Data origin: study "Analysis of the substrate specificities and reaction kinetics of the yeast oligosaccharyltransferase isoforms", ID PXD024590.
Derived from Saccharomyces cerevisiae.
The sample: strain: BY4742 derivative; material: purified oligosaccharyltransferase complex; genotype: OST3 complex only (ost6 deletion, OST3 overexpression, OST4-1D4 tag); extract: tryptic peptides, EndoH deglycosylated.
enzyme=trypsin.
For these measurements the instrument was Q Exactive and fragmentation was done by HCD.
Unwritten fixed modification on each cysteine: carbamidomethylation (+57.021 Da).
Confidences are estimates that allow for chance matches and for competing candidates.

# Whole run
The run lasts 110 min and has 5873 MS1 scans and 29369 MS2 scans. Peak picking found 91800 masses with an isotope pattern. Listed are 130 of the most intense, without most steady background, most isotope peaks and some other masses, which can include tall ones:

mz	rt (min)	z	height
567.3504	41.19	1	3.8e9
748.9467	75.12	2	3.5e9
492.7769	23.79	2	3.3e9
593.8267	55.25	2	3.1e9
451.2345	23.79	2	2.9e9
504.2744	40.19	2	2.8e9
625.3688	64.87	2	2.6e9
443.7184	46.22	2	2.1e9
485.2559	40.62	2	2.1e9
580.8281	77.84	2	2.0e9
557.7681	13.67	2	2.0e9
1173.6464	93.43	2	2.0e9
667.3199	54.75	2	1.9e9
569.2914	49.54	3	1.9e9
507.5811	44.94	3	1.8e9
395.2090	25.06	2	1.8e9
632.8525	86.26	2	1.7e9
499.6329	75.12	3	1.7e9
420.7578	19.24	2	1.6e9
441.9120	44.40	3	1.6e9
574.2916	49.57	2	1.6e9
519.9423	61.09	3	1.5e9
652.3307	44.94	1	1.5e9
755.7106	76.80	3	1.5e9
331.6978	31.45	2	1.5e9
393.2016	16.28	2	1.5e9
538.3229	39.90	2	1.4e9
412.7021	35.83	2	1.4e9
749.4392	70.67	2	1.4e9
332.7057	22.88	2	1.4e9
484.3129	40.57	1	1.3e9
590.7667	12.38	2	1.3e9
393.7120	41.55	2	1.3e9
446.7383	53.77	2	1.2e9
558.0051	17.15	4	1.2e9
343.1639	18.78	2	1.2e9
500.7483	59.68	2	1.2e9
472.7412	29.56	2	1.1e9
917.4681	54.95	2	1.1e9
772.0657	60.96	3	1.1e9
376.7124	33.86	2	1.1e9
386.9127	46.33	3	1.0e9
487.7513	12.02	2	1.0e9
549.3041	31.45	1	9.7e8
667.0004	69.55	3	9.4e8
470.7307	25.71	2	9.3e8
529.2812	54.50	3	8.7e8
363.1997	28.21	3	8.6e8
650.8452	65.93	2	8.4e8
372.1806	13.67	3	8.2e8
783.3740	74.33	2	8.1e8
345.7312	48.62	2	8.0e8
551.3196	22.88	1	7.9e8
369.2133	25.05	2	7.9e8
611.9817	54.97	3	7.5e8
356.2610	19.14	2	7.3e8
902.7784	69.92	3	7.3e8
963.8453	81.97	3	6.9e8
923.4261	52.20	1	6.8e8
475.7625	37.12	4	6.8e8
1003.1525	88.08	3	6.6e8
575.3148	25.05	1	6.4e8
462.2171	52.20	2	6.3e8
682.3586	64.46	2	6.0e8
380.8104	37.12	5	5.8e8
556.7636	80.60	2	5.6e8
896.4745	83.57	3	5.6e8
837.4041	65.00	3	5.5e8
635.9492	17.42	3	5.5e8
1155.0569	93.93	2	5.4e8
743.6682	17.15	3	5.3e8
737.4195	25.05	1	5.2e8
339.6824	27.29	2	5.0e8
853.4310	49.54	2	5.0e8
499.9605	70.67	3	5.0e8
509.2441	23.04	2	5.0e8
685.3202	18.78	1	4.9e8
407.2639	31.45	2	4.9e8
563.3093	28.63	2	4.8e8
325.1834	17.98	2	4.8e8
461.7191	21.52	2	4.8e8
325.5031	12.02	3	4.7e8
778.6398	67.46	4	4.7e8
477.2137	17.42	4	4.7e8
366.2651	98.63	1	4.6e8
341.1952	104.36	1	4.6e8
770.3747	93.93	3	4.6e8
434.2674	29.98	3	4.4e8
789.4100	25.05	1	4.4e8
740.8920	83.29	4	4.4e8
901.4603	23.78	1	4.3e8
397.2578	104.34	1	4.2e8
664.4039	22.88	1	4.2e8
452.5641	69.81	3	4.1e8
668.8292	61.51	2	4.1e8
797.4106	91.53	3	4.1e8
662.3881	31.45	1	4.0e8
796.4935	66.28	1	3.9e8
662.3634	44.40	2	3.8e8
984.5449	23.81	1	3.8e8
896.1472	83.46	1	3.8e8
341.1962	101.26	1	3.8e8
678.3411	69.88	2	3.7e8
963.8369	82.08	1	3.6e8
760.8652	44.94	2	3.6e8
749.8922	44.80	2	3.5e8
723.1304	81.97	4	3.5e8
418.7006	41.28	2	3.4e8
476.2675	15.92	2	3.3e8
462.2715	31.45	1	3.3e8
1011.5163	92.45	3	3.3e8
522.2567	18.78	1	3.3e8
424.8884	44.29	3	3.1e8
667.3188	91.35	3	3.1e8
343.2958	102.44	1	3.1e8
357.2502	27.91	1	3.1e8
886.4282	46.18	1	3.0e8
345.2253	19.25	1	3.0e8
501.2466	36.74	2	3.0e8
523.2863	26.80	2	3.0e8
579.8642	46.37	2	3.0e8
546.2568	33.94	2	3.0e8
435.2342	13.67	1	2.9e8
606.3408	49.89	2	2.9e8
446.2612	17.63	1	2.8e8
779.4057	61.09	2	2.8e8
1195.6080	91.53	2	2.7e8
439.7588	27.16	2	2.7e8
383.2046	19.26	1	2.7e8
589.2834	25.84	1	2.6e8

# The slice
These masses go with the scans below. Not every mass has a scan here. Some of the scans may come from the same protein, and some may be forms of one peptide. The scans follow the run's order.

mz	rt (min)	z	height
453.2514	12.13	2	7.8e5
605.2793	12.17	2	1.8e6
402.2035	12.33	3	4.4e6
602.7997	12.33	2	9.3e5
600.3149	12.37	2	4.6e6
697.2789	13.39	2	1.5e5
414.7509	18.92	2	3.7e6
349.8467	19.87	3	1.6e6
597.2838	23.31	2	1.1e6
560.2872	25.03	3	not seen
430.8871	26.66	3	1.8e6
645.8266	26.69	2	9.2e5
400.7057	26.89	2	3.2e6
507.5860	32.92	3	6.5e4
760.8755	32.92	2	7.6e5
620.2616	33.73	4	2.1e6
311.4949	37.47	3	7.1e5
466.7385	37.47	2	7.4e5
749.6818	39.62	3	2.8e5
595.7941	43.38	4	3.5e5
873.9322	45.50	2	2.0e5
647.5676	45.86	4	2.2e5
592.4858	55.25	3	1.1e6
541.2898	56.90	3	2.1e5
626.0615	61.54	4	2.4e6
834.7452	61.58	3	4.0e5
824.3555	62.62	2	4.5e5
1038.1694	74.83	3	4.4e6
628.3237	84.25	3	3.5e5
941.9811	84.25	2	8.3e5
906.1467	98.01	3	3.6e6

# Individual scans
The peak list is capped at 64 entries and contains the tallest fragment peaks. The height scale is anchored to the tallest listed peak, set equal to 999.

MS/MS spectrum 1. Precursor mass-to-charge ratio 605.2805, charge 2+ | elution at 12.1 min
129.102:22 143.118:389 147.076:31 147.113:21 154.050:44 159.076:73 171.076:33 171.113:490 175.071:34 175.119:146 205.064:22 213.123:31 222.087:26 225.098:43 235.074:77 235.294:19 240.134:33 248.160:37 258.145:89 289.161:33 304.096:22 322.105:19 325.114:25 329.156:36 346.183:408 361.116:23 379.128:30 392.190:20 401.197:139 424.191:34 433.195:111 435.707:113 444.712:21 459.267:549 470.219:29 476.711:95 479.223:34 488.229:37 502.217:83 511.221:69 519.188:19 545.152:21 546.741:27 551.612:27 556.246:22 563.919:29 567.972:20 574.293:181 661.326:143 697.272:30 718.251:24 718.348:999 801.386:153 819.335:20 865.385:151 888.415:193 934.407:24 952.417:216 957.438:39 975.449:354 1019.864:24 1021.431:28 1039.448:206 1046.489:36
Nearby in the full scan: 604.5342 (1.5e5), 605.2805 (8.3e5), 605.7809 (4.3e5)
Interpretation: VASSM(+15.99)GSDIGNR
Confidence in the match: firm, 99%
Assignments:
m/z 143.118: a2
m/z 147.076: internal-SS-CO
m/z 159.076: internal-AS
m/z 171.113: b2
m/z 175.071: internal-SS
m/z 175.119: y1
m/z 205.064: internal-M(+15.99)G
m/z 235.074: internal-SM(+15.99)
m/z 240.134: b3-H2O
m/z 258.145: b3
m/z 289.161: y2
m/z 304.096: internal-SSM(+15.99)-H2O
m/z 322.105: internal-SSM(+15.99)
m/z 329.156: y3-NH3
m/z 346.183: y3
m/z 379.128: internal-SSM(+15.99)G
m/z 401.197: y8-CH4SO++
m/z 424.191: y8-H2O++
m/z 433.195: y8++
m/z 444.712: y9-CH4SO++
m/z 459.267: y4
m/z 476.711: y9++
m/z 511.221: y10-H2O++
m/z 546.741: y11-H2O++
m/z 574.293: y5
m/z 661.326: y6
m/z 718.348: y7
m/z 801.386: y8-CH4SO
m/z 865.385: y8
m/z 888.415: y9-CH4SO
m/z 934.407: y9-H2O
m/z 952.417: y9
m/z 975.449: y10-CH4SO
m/z 1021.431: y10-H2O
m/z 1039.448: y10
m/z 1046.489: y11-CH4SO

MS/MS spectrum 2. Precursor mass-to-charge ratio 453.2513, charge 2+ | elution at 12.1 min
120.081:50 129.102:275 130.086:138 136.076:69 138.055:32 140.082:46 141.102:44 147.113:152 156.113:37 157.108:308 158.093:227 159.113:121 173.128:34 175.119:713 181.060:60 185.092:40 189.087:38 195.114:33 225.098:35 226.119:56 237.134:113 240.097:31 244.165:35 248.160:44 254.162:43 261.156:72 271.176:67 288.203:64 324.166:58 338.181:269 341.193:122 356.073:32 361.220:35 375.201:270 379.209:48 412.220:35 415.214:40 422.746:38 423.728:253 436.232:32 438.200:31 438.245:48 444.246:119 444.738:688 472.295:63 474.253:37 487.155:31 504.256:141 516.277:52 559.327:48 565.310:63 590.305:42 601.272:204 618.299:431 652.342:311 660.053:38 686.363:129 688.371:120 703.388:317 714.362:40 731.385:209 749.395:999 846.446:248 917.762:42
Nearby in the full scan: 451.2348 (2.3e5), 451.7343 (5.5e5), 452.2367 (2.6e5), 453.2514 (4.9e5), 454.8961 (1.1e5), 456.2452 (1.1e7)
Interpretation: RPSYNIR
Confidence in the match: firm, 99%
Assignments:
m/z 136.076: imm(Y)
m/z 157.108: y1-H2O
m/z 158.093: y1-NH3
m/z 175.119: y1
m/z 185.092: internal-PS
m/z 237.134: b2-NH3
m/z 254.162: b2
m/z 271.176: y2-NH3
m/z 288.203: y2
m/z 324.166: b3-NH3
m/z 341.193: b3
m/z 375.201: y6++
m/z 444.246: p-H2O++
m/z 444.738: p-NH3++
m/z 504.256: b4
m/z 565.310: y4
m/z 590.305: a5
m/z 601.272: b5-NH3
m/z 618.299: b5
m/z 652.342: y5
m/z 703.388: a6
m/z 714.362: b6-NH3
m/z 731.385: b6
m/z 749.395: y6

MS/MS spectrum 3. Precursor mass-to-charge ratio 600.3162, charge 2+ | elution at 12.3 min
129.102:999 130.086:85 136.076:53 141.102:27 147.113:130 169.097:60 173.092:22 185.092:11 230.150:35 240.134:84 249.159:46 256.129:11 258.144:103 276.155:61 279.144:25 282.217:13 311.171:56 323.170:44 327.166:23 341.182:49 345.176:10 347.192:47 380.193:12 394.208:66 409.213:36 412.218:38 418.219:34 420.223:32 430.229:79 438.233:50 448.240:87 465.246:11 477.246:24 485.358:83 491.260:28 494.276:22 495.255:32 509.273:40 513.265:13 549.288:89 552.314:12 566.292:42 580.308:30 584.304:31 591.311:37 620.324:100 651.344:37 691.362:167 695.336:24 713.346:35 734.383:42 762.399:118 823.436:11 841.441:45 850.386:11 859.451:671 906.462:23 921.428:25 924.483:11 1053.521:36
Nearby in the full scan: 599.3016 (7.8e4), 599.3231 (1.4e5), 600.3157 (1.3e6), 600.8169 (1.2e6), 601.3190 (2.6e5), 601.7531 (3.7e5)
Interpretation: (-17.03)-QTKPAAATTAEK
Confidence in the match: firm, 99%
Assignments:
m/z 129.102: y1-H2O
m/z 130.086: y1-NH3
m/z 141.102: internal-PA-CO
m/z 147.113: y1
m/z 169.097: internal-PA
m/z 173.092: internal-AT
m/z 185.092: a2
m/z 230.150: internal-TK
m/z 240.134: internal-PAA
m/z 258.144: y2-H2O
m/z 276.155: y2
m/z 311.171: internal-PAAA
m/z 323.170: b3-H2O
m/z 341.182: b3
m/z 345.176: internal-AATT
m/z 347.192: y3
m/z 412.218: internal-PAAAT
m/z 418.219: b9-H2O++
m/z 420.223: b4-H2O
m/z 430.229: y9++
m/z 438.233: b4
m/z 448.240: y4
m/z 491.260: b5-H2O
m/z 494.276: y10++
m/z 509.273: b5
m/z 513.265: internal-PAAATT
m/z 549.288: y5
m/z 552.314: a6
m/z 580.308: b6
m/z 591.311: p-H2O++
m/z 620.324: y6
m/z 651.344: b7
m/z 691.362: y7
m/z 734.383: b8-H2O
m/z 762.399: y8
m/z 841.441: y9-H2O
m/z 859.451: y9
m/z 906.462: b10-H2O
m/z 924.483: b10
m/z 1053.521: b11

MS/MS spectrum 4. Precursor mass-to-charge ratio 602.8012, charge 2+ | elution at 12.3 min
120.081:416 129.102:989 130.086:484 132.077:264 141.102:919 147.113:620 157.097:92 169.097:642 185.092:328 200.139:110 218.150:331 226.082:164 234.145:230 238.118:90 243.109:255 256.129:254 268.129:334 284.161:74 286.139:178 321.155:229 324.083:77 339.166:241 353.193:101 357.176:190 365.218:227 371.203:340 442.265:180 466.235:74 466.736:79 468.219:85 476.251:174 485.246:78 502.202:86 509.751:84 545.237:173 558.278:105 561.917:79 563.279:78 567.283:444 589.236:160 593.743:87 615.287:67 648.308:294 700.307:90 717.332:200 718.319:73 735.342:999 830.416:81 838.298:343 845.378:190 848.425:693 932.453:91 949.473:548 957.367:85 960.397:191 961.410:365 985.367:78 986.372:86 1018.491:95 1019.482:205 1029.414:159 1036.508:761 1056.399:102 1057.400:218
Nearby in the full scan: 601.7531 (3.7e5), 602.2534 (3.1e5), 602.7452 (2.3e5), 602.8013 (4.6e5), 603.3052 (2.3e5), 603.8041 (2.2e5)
Interpretation: APSTLSYNHSK
Confidence in the match: firm, 99%
Assignments:
m/z 129.102: y1-H2O
m/z 130.086: y1-NH3
m/z 141.102: a2
m/z 147.113: y1
m/z 157.097: internal-PS-CO
m/z 169.097: b2
m/z 185.092: internal-PS
m/z 234.145: y2
m/z 238.118: b3-H2O
m/z 256.129: b3
m/z 268.129: internal-PST-H2O
m/z 286.139: internal-PST
m/z 339.166: b4-H2O
m/z 353.193: y3-H2O
m/z 357.176: b4
m/z 371.203: y3
m/z 466.235: y8-H2O++
m/z 466.736: y8-H2O++ 13C
m/z 468.219: y4-NH3
m/z 485.246: y4
m/z 502.202: internal-SYNH
m/z 509.751: y9-H2O++
m/z 558.278: y10-H2O++
m/z 567.283: y10++
m/z 648.308: y5
m/z 717.332: y6-H2O
m/z 718.319: y6-NH3
m/z 735.342: y6
m/z 830.416: y7-H2O
m/z 848.425: y7
m/z 932.453: y8-NH3
m/z 949.473: y8
m/z 1018.491: y9-H2O
m/z 1019.482: y9-NH3
m/z 1036.508: y9

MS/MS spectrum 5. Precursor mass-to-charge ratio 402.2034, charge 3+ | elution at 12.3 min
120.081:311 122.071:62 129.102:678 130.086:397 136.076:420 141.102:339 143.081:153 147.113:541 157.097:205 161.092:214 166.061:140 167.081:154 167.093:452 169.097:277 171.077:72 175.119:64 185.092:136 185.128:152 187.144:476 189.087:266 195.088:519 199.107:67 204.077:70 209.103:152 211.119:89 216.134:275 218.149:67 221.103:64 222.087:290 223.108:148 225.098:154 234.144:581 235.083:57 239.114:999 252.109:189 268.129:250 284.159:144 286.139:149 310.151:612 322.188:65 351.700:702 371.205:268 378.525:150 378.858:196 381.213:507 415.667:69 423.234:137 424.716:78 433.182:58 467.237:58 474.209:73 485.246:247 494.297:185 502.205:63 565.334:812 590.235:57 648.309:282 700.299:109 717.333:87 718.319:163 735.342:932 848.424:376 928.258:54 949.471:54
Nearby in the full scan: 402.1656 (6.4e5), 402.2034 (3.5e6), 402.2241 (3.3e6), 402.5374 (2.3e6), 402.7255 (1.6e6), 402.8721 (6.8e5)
The same neutral mass as scan 4, at another charge and at about the same time. The peaks in common include scan 4's y1, y2, y3, y4, y5, y6, y7 and y8.
Interpretation: APSTLSYNHSK
Confidence in the match: firm, 99%
Assignments:
m/z 129.102: y1-H2O
m/z 130.086: y1-NH3
m/z 136.076: imm(Y)
m/z 141.102: a2
m/z 147.113: y1
m/z 169.097: b2
m/z 216.134: y2-H2O
m/z 234.144: y2
m/z 268.129: internal-PST-H2O
m/z 286.139: internal-PST
m/z 371.205: y3
m/z 378.525: y10+++
m/z 378.858: y10+++ 13C
m/z 424.716: y7++
m/z 467.237: y4-H2O
m/z 485.246: y4
m/z 502.205: internal-SYNH
m/z 648.309: y5
m/z 717.333: y6-H2O
m/z 718.319: y6-NH3
m/z 735.342: y6
m/z 848.424: y7
m/z 949.471: y8
Probable co-eluting peptide: THAIFSK, 2+, precursor 402.22. Ions: b2 239.114, b3 310.151, y3 381.213, b4 423.234, y4 494.297, y5 565.334

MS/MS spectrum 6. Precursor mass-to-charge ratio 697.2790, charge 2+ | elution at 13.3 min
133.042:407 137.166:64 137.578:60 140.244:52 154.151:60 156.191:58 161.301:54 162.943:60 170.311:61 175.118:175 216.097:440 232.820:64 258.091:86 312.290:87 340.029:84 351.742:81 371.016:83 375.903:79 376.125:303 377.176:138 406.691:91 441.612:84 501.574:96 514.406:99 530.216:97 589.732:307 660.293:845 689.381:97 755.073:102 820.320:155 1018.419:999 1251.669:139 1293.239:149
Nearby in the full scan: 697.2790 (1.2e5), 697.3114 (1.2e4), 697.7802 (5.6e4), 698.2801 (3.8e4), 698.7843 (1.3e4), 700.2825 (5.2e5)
Interpretation: TNCPTCPADSDR
Confidence in the match: firm, 99%
Assignments:
m/z 133.042: imm(C(cam))
m/z 175.118: y1
m/z 216.097: b2
m/z 258.091: internal-CP
m/z 376.125: b3
m/z 377.176: y3
m/z 589.732: y10++
m/z 660.293: y6
m/z 820.320: y7
m/z 1018.419: y9

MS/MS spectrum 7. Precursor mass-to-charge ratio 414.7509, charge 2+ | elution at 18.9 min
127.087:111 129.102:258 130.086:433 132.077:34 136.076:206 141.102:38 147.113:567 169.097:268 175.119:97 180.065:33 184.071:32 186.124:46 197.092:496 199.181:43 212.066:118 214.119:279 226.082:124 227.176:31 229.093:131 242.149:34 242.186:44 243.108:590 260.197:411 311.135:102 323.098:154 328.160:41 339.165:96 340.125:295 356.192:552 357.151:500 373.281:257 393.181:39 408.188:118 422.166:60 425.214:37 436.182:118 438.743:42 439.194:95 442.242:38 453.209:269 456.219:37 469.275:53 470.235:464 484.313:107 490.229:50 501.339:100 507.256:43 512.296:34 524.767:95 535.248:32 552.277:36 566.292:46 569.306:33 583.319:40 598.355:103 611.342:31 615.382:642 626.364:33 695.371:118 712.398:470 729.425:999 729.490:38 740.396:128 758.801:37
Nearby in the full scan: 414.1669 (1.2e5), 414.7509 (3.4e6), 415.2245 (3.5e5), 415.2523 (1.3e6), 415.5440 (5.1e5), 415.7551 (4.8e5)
Interpretation: VNNQLIK
Confidence in the match: firm, 99%
Assignments:
m/z 129.102: y1-H2O
m/z 130.086: y1-NH3
m/z 147.113: y1
m/z 186.124: a2
m/z 197.092: b2-NH3
m/z 199.181: internal-LI-CO
m/z 214.119: b2
m/z 227.176: internal-LI
m/z 229.093: internal-NN
m/z 242.149: internal-QL
m/z 242.186: y2-H2O
m/z 243.108: internal-NQ
m/z 260.197: y2
m/z 311.135: b3-NH3
m/z 328.160: b3
m/z 356.192: internal-NQL
m/z 357.151: internal-NNQ
m/z 373.281: y3
m/z 439.194: b4-NH3
m/z 456.219: b4
m/z 469.275: internal-NQLI
m/z 470.235: internal-NNQL
m/z 484.313: y4-NH3
m/z 501.339: y4
m/z 552.277: b5-NH3
m/z 569.306: b5
m/z 598.355: y5-NH3
m/z 615.382: y5
m/z 712.398: y6-NH3
m/z 729.425: y6

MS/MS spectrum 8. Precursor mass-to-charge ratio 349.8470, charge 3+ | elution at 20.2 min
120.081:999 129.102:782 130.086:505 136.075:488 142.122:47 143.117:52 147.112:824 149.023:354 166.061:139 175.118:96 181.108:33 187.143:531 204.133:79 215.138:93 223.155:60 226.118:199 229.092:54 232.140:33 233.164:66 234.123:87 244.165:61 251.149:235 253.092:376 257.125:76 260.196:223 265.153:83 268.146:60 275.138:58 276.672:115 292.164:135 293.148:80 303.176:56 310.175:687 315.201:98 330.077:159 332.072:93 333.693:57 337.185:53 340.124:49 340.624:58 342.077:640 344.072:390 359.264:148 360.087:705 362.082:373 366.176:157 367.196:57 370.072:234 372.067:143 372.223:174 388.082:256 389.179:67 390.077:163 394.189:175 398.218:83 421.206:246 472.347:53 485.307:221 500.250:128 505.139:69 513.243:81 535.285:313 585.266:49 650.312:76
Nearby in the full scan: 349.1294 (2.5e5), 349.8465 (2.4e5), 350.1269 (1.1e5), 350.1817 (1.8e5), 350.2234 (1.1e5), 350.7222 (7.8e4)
Interpretation: FIHDPQYK
Confidence in the match: firm, 99%
Assignments:
m/z 120.081: imm(F)
m/z 129.102: y1-H2O
m/z 130.086: y1-NH3
m/z 136.075: imm(Y)
m/z 147.112: y1
m/z 233.164: a2
m/z 257.125: b4++
m/z 268.146: y4++
m/z 292.164: y2-H2O
m/z 293.148: y2-NH3
m/z 310.175: y2
m/z 366.176: internal-IHD
m/z 389.179: internal-PQY
m/z 394.189: y6++
m/z 398.218: b3
m/z 421.206: y3-NH3
m/z 513.243: b4
m/z 535.285: y4
m/z 650.312: y5

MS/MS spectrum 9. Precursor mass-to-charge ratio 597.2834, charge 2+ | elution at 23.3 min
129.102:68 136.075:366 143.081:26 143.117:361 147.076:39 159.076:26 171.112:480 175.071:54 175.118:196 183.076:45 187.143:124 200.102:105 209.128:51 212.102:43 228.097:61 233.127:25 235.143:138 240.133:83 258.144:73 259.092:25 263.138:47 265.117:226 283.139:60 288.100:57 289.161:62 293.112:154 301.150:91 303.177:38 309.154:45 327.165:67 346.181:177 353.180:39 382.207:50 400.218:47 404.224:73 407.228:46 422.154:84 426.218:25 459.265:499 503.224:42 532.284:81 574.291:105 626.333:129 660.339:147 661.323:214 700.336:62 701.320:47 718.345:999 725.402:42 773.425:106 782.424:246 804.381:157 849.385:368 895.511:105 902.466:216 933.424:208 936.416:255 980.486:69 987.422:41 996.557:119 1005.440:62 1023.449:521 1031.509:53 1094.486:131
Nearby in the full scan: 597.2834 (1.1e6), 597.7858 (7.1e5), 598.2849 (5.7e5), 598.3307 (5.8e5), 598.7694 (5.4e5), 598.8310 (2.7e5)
Against scan 1, the neutral mass is about 15.99 Da lighter. Recurring here: scan 1's b3, y1, y2, y3, y4, y5, y6 and y7. Moved by the same mass: scan 1's y8 to 849.385, y9 to 936.416, y10 to 1023.449.
Interpretation: VASSMGSDIGNR
Confidence in the match: firm, 99%
Assignments:
m/z 143.117: a2
m/z 147.076: internal-SS-CO
m/z 159.076: internal-AS
m/z 171.112: b2
m/z 175.071: internal-SS
m/z 175.118: y1
m/z 240.133: b3-H2O
m/z 258.144: b3
m/z 289.161: y2
m/z 327.165: b4-H2O
m/z 346.181: y3
m/z 459.265: y4
m/z 503.224: y10-H2O++
m/z 574.291: y5
m/z 661.323: y6
m/z 700.336: y7-H2O
m/z 701.320: y7-NH3
m/z 718.345: y7
m/z 849.385: y8
m/z 936.416: y9
m/z 1005.440: y10-H2O
m/z 1023.449: y10
m/z 1094.486: y11
Probable co-eluting peptide: YEELQQTAGR, 2+, precursor 597.79. Ions: b2 293.112, y3 303.177, y4 404.224, b3 422.154, y5 532.284, y6 660.339, y7 773.425, y8 902.466, y9 1031.509

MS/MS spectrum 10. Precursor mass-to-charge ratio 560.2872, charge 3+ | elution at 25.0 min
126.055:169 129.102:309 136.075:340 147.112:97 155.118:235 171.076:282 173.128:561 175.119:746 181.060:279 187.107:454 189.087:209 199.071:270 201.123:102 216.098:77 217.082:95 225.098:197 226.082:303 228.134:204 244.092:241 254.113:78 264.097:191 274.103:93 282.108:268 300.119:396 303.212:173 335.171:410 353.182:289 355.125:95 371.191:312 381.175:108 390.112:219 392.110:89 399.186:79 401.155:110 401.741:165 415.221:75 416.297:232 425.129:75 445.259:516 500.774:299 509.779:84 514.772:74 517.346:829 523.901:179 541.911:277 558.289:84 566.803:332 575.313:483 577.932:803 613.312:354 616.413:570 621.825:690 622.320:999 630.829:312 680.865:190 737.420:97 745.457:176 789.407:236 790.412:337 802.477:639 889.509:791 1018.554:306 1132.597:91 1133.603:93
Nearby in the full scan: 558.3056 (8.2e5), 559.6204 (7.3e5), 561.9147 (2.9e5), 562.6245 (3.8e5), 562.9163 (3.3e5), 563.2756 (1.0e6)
Interpretation: ESTVQNESGEVTLKR picked at isotope +2
Confidence in the match: firm, 99%
Assignments:
m/z 173.128: internal-TV-CO
m/z 175.119: y1
m/z 189.087: a2
m/z 199.071: b2-H2O
m/z 201.123: internal-TV
m/z 216.098: internal-NE-CO
m/z 217.082: b2
m/z 226.082: internal-NE-H2O
m/z 228.134: internal-VQ
m/z 244.092: internal-NE
m/z 274.103: internal-ESG
m/z 300.119: b3-H2O
m/z 303.212: y2
m/z 399.186: b4-H2O
m/z 401.741: y7++
m/z 416.297: y3
m/z 445.259: y8++
m/z 500.774: y9-H2O++
m/z 509.779: y9++
m/z 517.346: y4
m/z 558.289: y10-NH3++
m/z 566.803: y10++
m/z 616.413: y5
m/z 621.825: y11-H2O++
m/z 622.320: y11-NH3++
m/z 630.829: y11++
m/z 745.457: y6
m/z 802.477: y7
m/z 889.509: y8
m/z 1018.554: y9
m/z 1132.597: y10
m/z 1133.603: y10 13C

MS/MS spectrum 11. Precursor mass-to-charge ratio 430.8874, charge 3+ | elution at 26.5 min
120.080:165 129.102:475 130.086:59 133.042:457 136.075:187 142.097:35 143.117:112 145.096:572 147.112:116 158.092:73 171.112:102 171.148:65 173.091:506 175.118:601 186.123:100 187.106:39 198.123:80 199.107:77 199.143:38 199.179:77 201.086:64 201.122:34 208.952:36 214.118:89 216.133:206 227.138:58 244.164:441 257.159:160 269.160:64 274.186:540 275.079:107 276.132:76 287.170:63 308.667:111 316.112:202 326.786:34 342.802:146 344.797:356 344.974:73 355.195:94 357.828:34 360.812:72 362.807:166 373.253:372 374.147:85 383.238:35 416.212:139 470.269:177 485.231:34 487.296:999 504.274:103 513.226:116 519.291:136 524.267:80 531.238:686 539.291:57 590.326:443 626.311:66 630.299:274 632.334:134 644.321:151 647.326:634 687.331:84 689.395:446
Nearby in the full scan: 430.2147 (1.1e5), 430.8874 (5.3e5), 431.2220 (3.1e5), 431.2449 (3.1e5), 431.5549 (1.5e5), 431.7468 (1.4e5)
Interpretation: SKAEDICNVVR
Confidence in the match: firm, 99%
Assignments:
m/z 133.042: imm(C(cam))
m/z 158.092: y1-NH3
m/z 171.148: internal-VV-CO
m/z 173.091: internal-AE-CO
m/z 175.118: y1
m/z 186.123: internal-NV-CO
m/z 198.123: b2-H2O
m/z 199.107: b2-NH3
m/z 199.143: internal-VV
m/z 201.086: internal-AE
m/z 214.118: internal-NV
m/z 216.133: b2
m/z 257.159: y2-NH3
m/z 269.160: b3-H2O
m/z 274.186: y2
m/z 275.079: internal-CN
m/z 287.170: b3
m/z 316.112: internal-AED
m/z 373.253: y3
m/z 374.147: internal-CNV
m/z 416.212: b4
m/z 470.269: y4-NH3
m/z 487.296: y4
m/z 513.226: b5-H2O
m/z 531.238: b5
m/z 626.311: b6-H2O
m/z 630.299: y5-NH3
m/z 644.321: b6
m/z 647.326: y5

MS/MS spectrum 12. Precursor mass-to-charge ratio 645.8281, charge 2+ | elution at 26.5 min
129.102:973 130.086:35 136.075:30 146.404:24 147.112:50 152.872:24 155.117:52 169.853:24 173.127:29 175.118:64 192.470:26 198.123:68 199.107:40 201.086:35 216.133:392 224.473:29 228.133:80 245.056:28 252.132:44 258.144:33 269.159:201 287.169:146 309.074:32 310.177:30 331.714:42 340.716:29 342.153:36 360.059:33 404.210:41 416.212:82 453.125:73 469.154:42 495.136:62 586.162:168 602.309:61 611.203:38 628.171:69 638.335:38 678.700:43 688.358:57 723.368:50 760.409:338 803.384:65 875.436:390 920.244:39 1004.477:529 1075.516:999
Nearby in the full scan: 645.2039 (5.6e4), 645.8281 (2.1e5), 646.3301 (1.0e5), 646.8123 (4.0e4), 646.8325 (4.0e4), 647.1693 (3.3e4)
The same neutral mass as scan 11, at another charge and at about the same time. Shared peaks include that scan's b2, b3, b4 and y1.
Interpretation: SKAEDICNVVR
Confidence in the match: firm, 99%
Assignments:
m/z 175.118: y1
m/z 198.123: b2-H2O
m/z 199.107: b2-NH3
m/z 201.086: internal-AE
m/z 216.133: b2
m/z 269.159: b3-H2O
m/z 287.169: b3
m/z 416.212: b4
m/z 602.309: y10++
m/z 760.409: y6
m/z 875.436: y7
m/z 1004.477: y8
m/z 1075.516: y9

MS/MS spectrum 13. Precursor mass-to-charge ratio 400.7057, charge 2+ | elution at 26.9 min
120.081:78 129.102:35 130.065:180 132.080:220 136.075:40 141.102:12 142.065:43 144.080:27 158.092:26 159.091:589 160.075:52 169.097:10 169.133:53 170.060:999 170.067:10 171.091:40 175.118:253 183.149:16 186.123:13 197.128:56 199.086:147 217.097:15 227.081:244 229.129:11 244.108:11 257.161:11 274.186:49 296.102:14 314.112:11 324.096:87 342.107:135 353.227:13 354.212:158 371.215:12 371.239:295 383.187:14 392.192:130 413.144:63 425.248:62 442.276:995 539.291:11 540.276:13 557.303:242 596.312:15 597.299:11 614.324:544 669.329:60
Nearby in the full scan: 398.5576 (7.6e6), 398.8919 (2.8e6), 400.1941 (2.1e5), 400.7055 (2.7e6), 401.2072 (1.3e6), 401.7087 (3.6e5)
Interpretation: WGDAPVR
Confidence in the match: firm, 99%
Assignments:
m/z 141.102: internal-AP-CO
m/z 158.092: y1-NH3
m/z 159.091: imm(W)
m/z 169.097: internal-AP
m/z 169.133: internal-PV-CO
m/z 175.118: y1
m/z 197.128: internal-PV
m/z 244.108: b2
m/z 257.161: y2-NH3
m/z 274.186: y2
m/z 353.227: y3-H2O
m/z 354.212: y3-NH3
m/z 371.239: y3
m/z 392.192: p-NH3++
m/z 425.248: y4-NH3
m/z 442.276: y4
m/z 539.291: y5-H2O
m/z 540.276: y5-NH3
m/z 557.303: y5
m/z 596.312: y6-H2O
m/z 597.299: y6-NH3
m/z 614.324: y6

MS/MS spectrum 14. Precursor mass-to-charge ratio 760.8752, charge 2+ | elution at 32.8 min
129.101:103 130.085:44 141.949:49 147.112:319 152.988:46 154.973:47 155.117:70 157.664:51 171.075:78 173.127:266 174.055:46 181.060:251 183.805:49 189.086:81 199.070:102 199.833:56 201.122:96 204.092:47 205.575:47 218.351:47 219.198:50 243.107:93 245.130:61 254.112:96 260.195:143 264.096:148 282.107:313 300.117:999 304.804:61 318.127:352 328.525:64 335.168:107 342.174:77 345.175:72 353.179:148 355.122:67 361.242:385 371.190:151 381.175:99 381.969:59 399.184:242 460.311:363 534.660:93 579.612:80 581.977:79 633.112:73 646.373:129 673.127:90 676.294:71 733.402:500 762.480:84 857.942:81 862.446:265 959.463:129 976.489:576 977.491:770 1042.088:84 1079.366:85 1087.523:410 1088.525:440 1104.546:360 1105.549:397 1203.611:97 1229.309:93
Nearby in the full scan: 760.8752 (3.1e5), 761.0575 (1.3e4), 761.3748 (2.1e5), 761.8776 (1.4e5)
Interpretation: ESTVQNESGEVTLK
Confidence in the match: firm, 99%
Assignments:
m/z 129.101: y1-H2O
m/z 130.085: y1-NH3
m/z 147.112: y1
m/z 173.127: internal-TV-CO
m/z 189.086: a2
m/z 199.070: b2-H2O
m/z 201.122: internal-TV
m/z 243.107: internal-QN
m/z 260.195: y2
m/z 300.117: b3-H2O
m/z 318.127: b3
m/z 342.174: internal-VQN
m/z 361.242: y3
m/z 399.184: b4-H2O
m/z 460.311: y4
m/z 646.373: y6
m/z 733.402: y7
m/z 862.446: y8
m/z 959.463: y9-NH3
m/z 976.489: y9
m/z 1087.523: y10-NH3
m/z 1088.525: y10-NH3 13C
m/z 1104.546: y10
m/z 1105.549: y10 13C
m/z 1203.611: y11

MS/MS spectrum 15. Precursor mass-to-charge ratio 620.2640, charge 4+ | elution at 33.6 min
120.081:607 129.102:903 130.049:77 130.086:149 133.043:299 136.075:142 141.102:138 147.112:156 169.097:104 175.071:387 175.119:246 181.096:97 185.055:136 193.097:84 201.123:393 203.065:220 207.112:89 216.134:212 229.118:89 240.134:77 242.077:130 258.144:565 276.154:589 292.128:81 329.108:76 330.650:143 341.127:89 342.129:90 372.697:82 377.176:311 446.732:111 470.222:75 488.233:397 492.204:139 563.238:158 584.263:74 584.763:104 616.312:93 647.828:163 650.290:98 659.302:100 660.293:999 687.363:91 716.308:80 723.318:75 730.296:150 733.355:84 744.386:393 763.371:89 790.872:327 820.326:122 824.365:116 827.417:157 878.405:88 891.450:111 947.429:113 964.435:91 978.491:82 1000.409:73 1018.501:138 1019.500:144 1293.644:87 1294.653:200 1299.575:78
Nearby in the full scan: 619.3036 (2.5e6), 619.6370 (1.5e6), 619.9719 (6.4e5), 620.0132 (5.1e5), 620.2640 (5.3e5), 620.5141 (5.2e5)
Interpretation: DIGYHHTPYTNCPTCPADSDR picked at isotope +1
Confidence in the match: firm, 99%
Assignments:
m/z 133.043: imm(C(cam))
m/z 136.075: imm(Y)
m/z 175.119: y1
m/z 201.123: a2
m/z 229.118: b2
m/z 258.144: a3
m/z 330.650: y6++
m/z 377.176: y3
m/z 492.204: y4
m/z 563.238: y5
m/z 584.263: b10-H2O++
m/z 584.763: b10-H2O++ 13C
m/z 650.290: b11++
m/z 660.293: y6
m/z 723.318: b6
m/z 820.326: y7
m/z 824.365: b7
m/z 1000.409: y9-H2O
m/z 1299.575: b11

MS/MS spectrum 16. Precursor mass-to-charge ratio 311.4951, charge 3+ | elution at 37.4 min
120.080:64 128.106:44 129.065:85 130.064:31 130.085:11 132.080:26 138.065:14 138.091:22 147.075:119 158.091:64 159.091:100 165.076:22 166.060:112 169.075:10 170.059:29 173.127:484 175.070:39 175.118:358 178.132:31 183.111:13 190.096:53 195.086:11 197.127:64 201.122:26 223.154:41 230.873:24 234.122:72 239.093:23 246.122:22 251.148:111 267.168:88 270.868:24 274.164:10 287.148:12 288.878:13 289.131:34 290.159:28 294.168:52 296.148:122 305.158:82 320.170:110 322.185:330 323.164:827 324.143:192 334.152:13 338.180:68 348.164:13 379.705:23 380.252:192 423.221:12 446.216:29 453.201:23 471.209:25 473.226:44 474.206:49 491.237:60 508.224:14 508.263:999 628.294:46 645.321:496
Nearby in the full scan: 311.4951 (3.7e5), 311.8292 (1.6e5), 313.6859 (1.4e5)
Interpretation: SSIHWFR
Confidence in the match: firm, 99%
Assignments:
m/z 120.080: imm(F)
m/z 147.075: a2
m/z 158.091: y1-NH3
m/z 159.091: imm(W)
m/z 173.127: internal-SI-CO
m/z 175.070: b2
m/z 175.118: y1
m/z 183.111: internal-SI-H2O
m/z 201.122: internal-SI
m/z 223.154: internal-IH-CO
m/z 246.122: y3-NH3++
m/z 251.148: internal-IH
m/z 296.148: internal-HW-CO
m/z 305.158: y2-NH3
m/z 320.170: internal-SIH-H2O
m/z 322.185: y2
m/z 323.164: y4++
m/z 324.143: internal-HW
m/z 334.152: internal-WF
m/z 338.180: internal-SIH
m/z 379.705: y5++
m/z 423.221: y6++
m/z 471.209: internal-HWF
m/z 491.237: y3-NH3
m/z 508.263: y3
m/z 628.294: y4-NH3
m/z 645.321: y4

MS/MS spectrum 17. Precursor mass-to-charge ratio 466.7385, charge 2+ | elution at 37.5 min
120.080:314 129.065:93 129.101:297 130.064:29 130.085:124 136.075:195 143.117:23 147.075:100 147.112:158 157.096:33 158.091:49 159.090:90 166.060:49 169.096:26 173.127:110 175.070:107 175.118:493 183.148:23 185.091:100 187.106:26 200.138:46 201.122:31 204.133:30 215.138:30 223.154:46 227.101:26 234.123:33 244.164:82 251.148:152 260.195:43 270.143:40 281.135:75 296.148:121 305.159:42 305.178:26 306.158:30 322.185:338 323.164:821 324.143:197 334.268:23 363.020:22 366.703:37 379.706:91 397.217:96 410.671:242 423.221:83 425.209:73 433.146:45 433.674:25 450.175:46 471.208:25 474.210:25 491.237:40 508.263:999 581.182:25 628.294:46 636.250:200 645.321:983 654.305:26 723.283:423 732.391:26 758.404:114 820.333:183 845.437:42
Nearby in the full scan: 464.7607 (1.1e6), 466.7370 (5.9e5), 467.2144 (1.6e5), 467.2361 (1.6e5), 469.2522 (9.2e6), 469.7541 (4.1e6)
Same neutral mass as scan 16, at another charge and at about the same time. The peaks in common include scan 16's b2, y1, y2, y3, y4, y4++, y5++ and y6++.
Interpretation: SSIHWFR
Confidence in the match: firm, 99%
Assignments:
m/z 120.080: imm(F)
m/z 147.075: a2
m/z 158.091: y1-NH3
m/z 159.090: imm(W)
m/z 173.127: internal-SI-CO
m/z 175.070: b2
m/z 175.118: y1
m/z 201.122: internal-SI
m/z 223.154: internal-IH-CO
m/z 251.148: internal-IH
m/z 270.143: b3-H2O
m/z 296.148: internal-HW-CO
m/z 305.159: y2-NH3
m/z 322.185: y2
m/z 323.164: y4++
m/z 324.143: internal-HW
m/z 379.706: y5++
m/z 397.217: a4
m/z 423.221: y6++
m/z 425.209: b4
m/z 471.208: internal-HWF
m/z 491.237: y3-NH3
m/z 508.263: y3
m/z 628.294: y4-NH3
m/z 645.321: y4
m/z 758.404: y5
m/z 845.437: y6

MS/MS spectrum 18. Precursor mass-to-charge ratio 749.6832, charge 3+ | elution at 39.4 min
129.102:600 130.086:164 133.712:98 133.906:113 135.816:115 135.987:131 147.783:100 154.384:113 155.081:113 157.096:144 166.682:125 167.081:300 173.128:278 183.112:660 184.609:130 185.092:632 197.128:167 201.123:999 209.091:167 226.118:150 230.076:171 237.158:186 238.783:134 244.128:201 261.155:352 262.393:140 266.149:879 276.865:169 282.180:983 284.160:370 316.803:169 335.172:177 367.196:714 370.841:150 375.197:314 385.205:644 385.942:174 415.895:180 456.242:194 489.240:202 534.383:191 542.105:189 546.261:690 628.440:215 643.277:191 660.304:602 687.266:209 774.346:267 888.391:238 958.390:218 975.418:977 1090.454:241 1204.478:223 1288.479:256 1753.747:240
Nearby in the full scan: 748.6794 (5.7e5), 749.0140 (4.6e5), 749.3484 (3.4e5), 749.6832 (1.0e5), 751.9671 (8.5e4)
Interpretation: LSVPSVTAGNNNDSNNNGNNNK picked at isotope +3
Confidence in the match: firm, 98%
Assignments:
m/z 129.102: y1-H2O
m/z 130.086: y1-NH3
m/z 157.096: internal-PS-CO
m/z 167.081: internal-PS-H2O
m/z 173.128: a2
m/z 183.112: b2-H2O
m/z 185.092: internal-PS
m/z 197.128: internal-VP
m/z 201.123: b2
m/z 230.076: internal-ND
m/z 244.128: y2-NH3
m/z 261.155: y2
m/z 266.149: internal-SVP-H2O
m/z 282.180: b3-H2O
m/z 284.160: internal-SVP
m/z 375.197: y3
m/z 385.205: internal-PSVT
m/z 456.242: internal-PSVTA
m/z 489.240: y4
m/z 546.261: y5
m/z 643.277: y6-NH3
m/z 660.304: y6
m/z 774.346: y7
m/z 888.391: y8
m/z 958.390: y9-NH3
m/z 975.418: y9
m/z 1090.454: y10

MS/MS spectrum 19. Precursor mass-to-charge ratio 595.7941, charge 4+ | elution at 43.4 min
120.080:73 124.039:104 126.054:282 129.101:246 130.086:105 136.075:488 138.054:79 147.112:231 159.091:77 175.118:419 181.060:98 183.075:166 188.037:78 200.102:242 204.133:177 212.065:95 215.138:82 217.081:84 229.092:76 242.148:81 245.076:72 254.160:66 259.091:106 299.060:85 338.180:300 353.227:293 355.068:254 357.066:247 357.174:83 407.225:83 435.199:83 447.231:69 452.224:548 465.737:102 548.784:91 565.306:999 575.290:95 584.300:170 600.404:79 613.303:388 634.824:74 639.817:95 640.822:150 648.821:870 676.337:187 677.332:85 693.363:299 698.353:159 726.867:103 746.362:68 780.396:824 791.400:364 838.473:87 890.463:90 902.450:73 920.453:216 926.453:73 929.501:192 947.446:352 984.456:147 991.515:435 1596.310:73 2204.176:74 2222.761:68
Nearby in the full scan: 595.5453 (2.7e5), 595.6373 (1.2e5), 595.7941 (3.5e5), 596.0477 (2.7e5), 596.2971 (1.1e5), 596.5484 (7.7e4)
Interpretation: RPVKIEDEEEAVGM(+15.99)SQLNYR picked at isotope +1
Confidence in the match: firm, 99%
Assignments:
m/z 136.075: imm(Y)
m/z 175.118: y1
m/z 217.081: internal-ED-CO
m/z 242.148: internal-QL
m/z 245.076: internal-ED
m/z 254.160: b2
m/z 259.091: internal-EE
m/z 338.180: y2
m/z 353.227: b3
m/z 357.174: internal-EAVG
m/z 435.199: y3-NH3
m/z 452.224: y3
m/z 548.784: b9++
m/z 565.306: y4
m/z 613.303: b10++
m/z 639.817: b11-H2O++
m/z 648.821: b11++
m/z 676.337: y5-NH3
m/z 693.363: y5
m/z 698.353: b12++
m/z 726.867: b13++
m/z 780.396: y6
m/z 838.473: b7
m/z 920.453: y8-CH4SO
m/z 984.456: y8

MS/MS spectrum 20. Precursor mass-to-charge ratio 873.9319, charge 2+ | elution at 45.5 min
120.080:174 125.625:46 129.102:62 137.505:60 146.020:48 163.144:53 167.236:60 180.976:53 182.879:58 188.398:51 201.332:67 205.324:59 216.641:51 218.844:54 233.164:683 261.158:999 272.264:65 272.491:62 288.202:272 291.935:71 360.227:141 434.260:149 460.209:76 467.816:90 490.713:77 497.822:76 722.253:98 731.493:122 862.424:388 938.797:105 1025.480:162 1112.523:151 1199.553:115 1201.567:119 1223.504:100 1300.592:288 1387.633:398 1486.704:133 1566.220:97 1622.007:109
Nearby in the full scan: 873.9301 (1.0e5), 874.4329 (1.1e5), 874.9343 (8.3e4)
Interpretation: IFVSTSSYGGGQESTVK
Confidence in the match: firm, 99%
Assignments:
m/z 120.080: imm(F)
m/z 129.102: y1-H2O
m/z 233.164: a2
m/z 261.158: b2
m/z 360.227: b3
m/z 434.260: y4
m/z 862.424: y9
m/z 1025.480: y10
m/z 1112.523: y11
m/z 1199.553: y12
m/z 1300.592: y13
m/z 1387.633: y14
m/z 1486.704: y15

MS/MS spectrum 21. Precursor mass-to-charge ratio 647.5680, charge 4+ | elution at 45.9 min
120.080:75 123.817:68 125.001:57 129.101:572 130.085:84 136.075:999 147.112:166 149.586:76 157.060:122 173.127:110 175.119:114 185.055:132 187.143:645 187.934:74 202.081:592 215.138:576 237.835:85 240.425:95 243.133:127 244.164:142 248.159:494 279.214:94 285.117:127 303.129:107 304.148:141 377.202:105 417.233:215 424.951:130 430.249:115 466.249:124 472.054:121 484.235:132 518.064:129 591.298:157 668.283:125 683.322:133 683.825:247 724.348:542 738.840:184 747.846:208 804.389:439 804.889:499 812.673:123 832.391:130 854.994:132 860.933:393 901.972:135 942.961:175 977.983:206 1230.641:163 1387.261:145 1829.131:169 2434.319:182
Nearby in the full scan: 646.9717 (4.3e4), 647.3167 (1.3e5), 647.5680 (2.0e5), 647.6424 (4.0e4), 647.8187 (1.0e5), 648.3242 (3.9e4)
Interpretation: SNTLESAYLIEGGKSDDSKDVETK picked at isotope +1
Confidence in the match: firm, 99%
Assignments:
m/z 129.101: y1-H2O
m/z 130.085: y1-NH3
m/z 136.075: imm(Y)
m/z 147.112: y1
m/z 185.055: b2-NH3
m/z 187.143: internal-TL-CO
m/z 202.081: b2
m/z 215.138: internal-TL
m/z 243.133: internal-LE
m/z 248.159: y2
m/z 285.117: b3-H2O
m/z 303.129: b3
m/z 377.202: y3
m/z 591.298: y5
m/z 683.322: y13++
m/z 683.825: y13++ 13C
m/z 724.348: y20+++
m/z 738.840: y14-H2O++
m/z 747.846: y14++
m/z 804.389: y15++
m/z 804.889: y15++ 13C
m/z 860.933: y16++
m/z 977.983: y18++

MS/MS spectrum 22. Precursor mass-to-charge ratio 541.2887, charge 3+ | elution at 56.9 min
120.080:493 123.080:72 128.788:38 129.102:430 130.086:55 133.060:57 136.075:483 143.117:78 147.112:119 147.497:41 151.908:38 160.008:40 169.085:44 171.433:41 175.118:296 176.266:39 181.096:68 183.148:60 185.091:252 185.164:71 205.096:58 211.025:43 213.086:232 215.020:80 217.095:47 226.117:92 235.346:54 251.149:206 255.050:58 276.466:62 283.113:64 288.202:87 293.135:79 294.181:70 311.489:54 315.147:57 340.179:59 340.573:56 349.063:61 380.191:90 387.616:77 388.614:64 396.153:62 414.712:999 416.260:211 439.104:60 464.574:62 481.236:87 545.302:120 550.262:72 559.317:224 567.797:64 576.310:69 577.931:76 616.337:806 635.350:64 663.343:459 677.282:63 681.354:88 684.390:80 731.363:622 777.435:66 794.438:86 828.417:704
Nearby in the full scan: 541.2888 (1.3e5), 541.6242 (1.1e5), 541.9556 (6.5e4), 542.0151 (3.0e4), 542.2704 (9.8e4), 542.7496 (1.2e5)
Interpretation: LHETLSLPDAEQLR
Confidence in the match: firm, 99%
Assignments:
m/z 175.118: y1
m/z 185.091: internal-PD-CO
m/z 213.086: internal-PD
m/z 251.149: b2
m/z 288.202: y2
m/z 380.191: b3
m/z 414.712: y7++
m/z 416.260: y3
m/z 481.236: b4
m/z 545.302: y4
m/z 576.310: b5-H2O
m/z 616.337: y5
m/z 663.343: b6-H2O
m/z 681.354: b6
m/z 731.363: y6
m/z 794.438: b7
m/z 828.417: y7

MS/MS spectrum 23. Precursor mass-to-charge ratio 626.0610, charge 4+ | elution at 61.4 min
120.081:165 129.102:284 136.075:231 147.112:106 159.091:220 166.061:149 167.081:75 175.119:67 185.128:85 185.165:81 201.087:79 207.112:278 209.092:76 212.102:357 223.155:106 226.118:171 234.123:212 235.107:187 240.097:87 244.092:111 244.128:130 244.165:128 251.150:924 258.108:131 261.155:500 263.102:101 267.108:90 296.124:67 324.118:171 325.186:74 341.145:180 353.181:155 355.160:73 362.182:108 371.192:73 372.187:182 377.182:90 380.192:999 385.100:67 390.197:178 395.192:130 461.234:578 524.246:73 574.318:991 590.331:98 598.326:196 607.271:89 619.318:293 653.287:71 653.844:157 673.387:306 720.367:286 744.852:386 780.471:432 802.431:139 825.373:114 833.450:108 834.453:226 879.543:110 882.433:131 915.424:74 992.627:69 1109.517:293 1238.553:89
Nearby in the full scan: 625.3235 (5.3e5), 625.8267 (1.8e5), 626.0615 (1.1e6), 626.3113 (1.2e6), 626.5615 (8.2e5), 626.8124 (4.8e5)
Interpretation: LHEPLYEKDTFDPNEVLAENK
Confidence in the match: firm, 99%
Assignments:
m/z 120.081: imm(F)
m/z 129.102: y1-H2O
m/z 136.075: imm(Y)
m/z 147.112: y1
m/z 185.128: internal-LA
m/z 201.087: internal-AE
m/z 212.102: internal-PN
m/z 223.155: a2
m/z 235.107: internal-FD-CO
m/z 244.092: internal-NE
m/z 244.128: y2-NH3
m/z 251.150: b2
m/z 261.155: y2
m/z 263.102: internal-FD
m/z 267.108: internal-HE
m/z 341.145: internal-PNE
m/z 362.182: b3-H2O
m/z 372.187: y3-H2O
m/z 380.192: b3
m/z 390.197: y3
m/z 461.234: y4
m/z 574.318: y5
m/z 590.331: b5
m/z 673.387: y6
m/z 744.852: b12++
m/z 802.431: y7
m/z 882.433: b7

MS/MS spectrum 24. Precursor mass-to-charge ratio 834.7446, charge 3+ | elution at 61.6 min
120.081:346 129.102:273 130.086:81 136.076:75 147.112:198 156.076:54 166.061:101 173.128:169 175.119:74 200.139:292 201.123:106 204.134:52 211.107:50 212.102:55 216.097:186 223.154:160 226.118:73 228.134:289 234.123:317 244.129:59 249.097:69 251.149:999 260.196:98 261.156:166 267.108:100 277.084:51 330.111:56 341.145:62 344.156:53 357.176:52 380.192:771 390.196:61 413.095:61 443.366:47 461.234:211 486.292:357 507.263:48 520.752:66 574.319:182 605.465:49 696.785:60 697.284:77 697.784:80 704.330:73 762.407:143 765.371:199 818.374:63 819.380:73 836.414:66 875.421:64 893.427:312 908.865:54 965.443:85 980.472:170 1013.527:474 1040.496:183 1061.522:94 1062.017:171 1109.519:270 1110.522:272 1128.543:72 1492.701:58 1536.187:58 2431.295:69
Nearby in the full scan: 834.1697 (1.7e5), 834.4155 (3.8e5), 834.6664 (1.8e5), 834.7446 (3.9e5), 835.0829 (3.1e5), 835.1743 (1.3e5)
Interpretation: LHEPLYEKDTFDPNEVLAENK picked at isotope +1
Confidence in the match: good, 90%
Assignments:
m/z 120.081: imm(F)
m/z 129.102: y1-H2O
m/z 130.086: y1-NH3
m/z 136.076: imm(Y)
m/z 147.112: y1
m/z 212.102: internal-PN
m/z 223.154: a2
m/z 244.129: y2-NH3
m/z 249.097: internal-HE-H2O
m/z 251.149: b2
m/z 261.156: y2
m/z 267.108: internal-HE
m/z 341.145: internal-PNE
m/z 380.192: b3
m/z 390.196: y3
m/z 461.234: y4
m/z 507.263: y9++
m/z 574.319: y5
m/z 1013.527: y9
m/z 1061.522: y18++
m/z 1062.017: y18++ 13C
m/z 1110.522: y10-H2O
m/z 1128.543: y10

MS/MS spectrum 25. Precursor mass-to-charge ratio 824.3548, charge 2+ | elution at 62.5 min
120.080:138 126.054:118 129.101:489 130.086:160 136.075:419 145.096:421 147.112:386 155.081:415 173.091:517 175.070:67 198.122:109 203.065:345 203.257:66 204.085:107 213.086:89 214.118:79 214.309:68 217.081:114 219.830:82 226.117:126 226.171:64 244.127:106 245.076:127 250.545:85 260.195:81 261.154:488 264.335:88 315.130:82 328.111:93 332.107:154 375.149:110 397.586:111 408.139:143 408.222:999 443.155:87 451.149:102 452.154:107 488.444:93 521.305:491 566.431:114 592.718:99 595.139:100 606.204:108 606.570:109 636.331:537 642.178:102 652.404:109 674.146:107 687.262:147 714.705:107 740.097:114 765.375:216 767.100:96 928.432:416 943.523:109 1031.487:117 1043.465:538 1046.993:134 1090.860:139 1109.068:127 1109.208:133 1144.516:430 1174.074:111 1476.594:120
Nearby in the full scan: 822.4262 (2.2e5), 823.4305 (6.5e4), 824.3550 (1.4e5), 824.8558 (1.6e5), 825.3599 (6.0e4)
Interpretation: ATSDETDYEDIFNK
Confidence in the match: firm, 99%
Assignments:
m/z 120.080: imm(F)
m/z 129.101: y1-H2O
m/z 130.086: y1-NH3
m/z 136.075: imm(Y)
m/z 145.096: a2
m/z 147.112: y1
m/z 155.081: b2-H2O
m/z 173.091: b2
m/z 175.070: internal-SD-CO
m/z 203.065: internal-SD
m/z 217.081: internal-TD
m/z 244.127: y2-NH3
m/z 245.076: internal-DE
m/z 261.154: y2
m/z 332.107: internal-SDE
m/z 375.149: b4
m/z 408.139: internal-DYE
m/z 408.222: y3
m/z 521.305: y4
m/z 636.331: y5
m/z 765.375: y6
m/z 928.432: y7
m/z 1043.465: y8
m/z 1144.516: y9

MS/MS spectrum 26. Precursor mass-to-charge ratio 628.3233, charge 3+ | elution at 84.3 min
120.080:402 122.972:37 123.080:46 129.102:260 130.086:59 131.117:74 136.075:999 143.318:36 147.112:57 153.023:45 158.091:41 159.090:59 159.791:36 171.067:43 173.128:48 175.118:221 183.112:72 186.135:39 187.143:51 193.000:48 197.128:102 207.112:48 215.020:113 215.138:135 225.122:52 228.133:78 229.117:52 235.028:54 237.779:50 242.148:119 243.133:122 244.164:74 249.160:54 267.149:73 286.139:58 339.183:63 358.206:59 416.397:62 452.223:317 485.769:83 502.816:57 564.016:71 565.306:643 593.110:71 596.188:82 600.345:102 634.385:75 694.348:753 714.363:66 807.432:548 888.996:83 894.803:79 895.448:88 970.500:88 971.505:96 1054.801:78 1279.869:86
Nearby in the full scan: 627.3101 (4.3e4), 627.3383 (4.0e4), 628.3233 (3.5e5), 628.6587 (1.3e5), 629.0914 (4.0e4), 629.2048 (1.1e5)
Interpretation: LQGVELDGTYLEINYR
Confidence in the match: good, 90%
Assignments:
m/z 136.075: imm(Y)
m/z 158.091: y1-NH3
m/z 175.118: y1
m/z 215.138: internal-EL-CO
m/z 225.122: b2-NH3
m/z 228.133: internal-IN
m/z 229.117: internal-VE
m/z 242.148: b2
m/z 243.133: internal-EL
m/z 286.139: internal-GVE
m/z 452.223: y3
m/z 565.306: y4
m/z 694.348: y5
m/z 807.432: y6
m/z 895.448: b9-H2O
m/z 970.500: y7
m/z 971.505: y7 13C

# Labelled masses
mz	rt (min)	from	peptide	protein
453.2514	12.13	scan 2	RPSYNIR	NAB6
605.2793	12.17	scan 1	VASSM(+15.99)GSDIGNR	NAB6
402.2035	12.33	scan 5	APSTLSYNHSK	NAB6
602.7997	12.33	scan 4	APSTLSYNHSK	NAB6
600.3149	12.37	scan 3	(-17.03)-QTKPAAATTAEK	YCP4
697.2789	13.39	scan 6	TNCPTCPADSDR	KTR4
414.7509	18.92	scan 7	VNNQLIK	RPL9A (or a close relative)
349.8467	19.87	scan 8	FIHDPQYK	NAB6
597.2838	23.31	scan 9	VASSMGSDIGNR	NAB6
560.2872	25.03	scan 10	ESTVQNESGEVTLKR picked at isotope +2	NAB6
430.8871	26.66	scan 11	SKAEDICNVVR	NAB6
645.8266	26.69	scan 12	SKAEDICNVVR	NAB6
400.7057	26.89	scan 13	WGDAPVR	KTR4
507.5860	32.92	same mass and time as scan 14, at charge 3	ESTVQNESGEVTLK	NAB6
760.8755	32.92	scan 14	ESTVQNESGEVTLK	NAB6
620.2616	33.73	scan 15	DIGYHHTPYTNCPTCPADSDR picked at isotope +1	KTR4
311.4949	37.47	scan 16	SSIHWFR	KTR4
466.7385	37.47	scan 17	SSIHWFR	KTR4
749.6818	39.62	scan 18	LSVPSVTAGNNNDSNNNGNNNK picked at isotope +3	NAB6
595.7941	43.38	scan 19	RPVKIEDEEEAVGM(+15.99)SQLNYR picked at isotope +1	NAB6
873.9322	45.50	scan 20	IFVSTSSYGGGQESTVK	YCP4
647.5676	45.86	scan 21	SNTLESAYLIEGGKSDDSKDVETK picked at isotope +1	NAB6
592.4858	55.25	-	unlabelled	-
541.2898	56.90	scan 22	LHETLSLPDAEQLR	NAB6
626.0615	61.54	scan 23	LHEPLYEKDTFDPNEVLAENK	KTR4
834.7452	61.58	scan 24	LHEPLYEKDTFDPNEVLAENK picked at isotope +1	KTR4
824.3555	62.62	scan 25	ATSDETDYEDIFNK	NAB6
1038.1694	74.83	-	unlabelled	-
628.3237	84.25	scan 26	LQGVELDGTYLEINYR	NAB6
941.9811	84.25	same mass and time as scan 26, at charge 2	LQGVELDGTYLEINYR	NAB6
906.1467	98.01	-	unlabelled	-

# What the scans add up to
- Scans 1, 2, 4, 5, 8, 9, 10, 11, 12, 14, 18, 19, 21, 22, 25 and 26: 13 peptides of RNA-binding protein NAB6 (NAB6, Q03735). These scans cover residues 237-260, 463-484, 531-546, 642-653, 664-674, 759-766, 768-781, 822-836, 879-885, 971-984, 1026-1045 and 1055-1065 of its 1134 residues.
- Scans 3 and 20: 2 peptides of Flavoprotein-like protein YCP4 (YCP4, P25349). These scans cover residues 111-127 and 223-234 of its 247 residues.
- Scans 6, 13, 15, 16, 17, 23 and 24: 5 peptides of Probable mannosyltransferase KTR4 (KTR4, P38131). These scans cover residues 83-103, 382-388 and 399-426 of its 464 residues.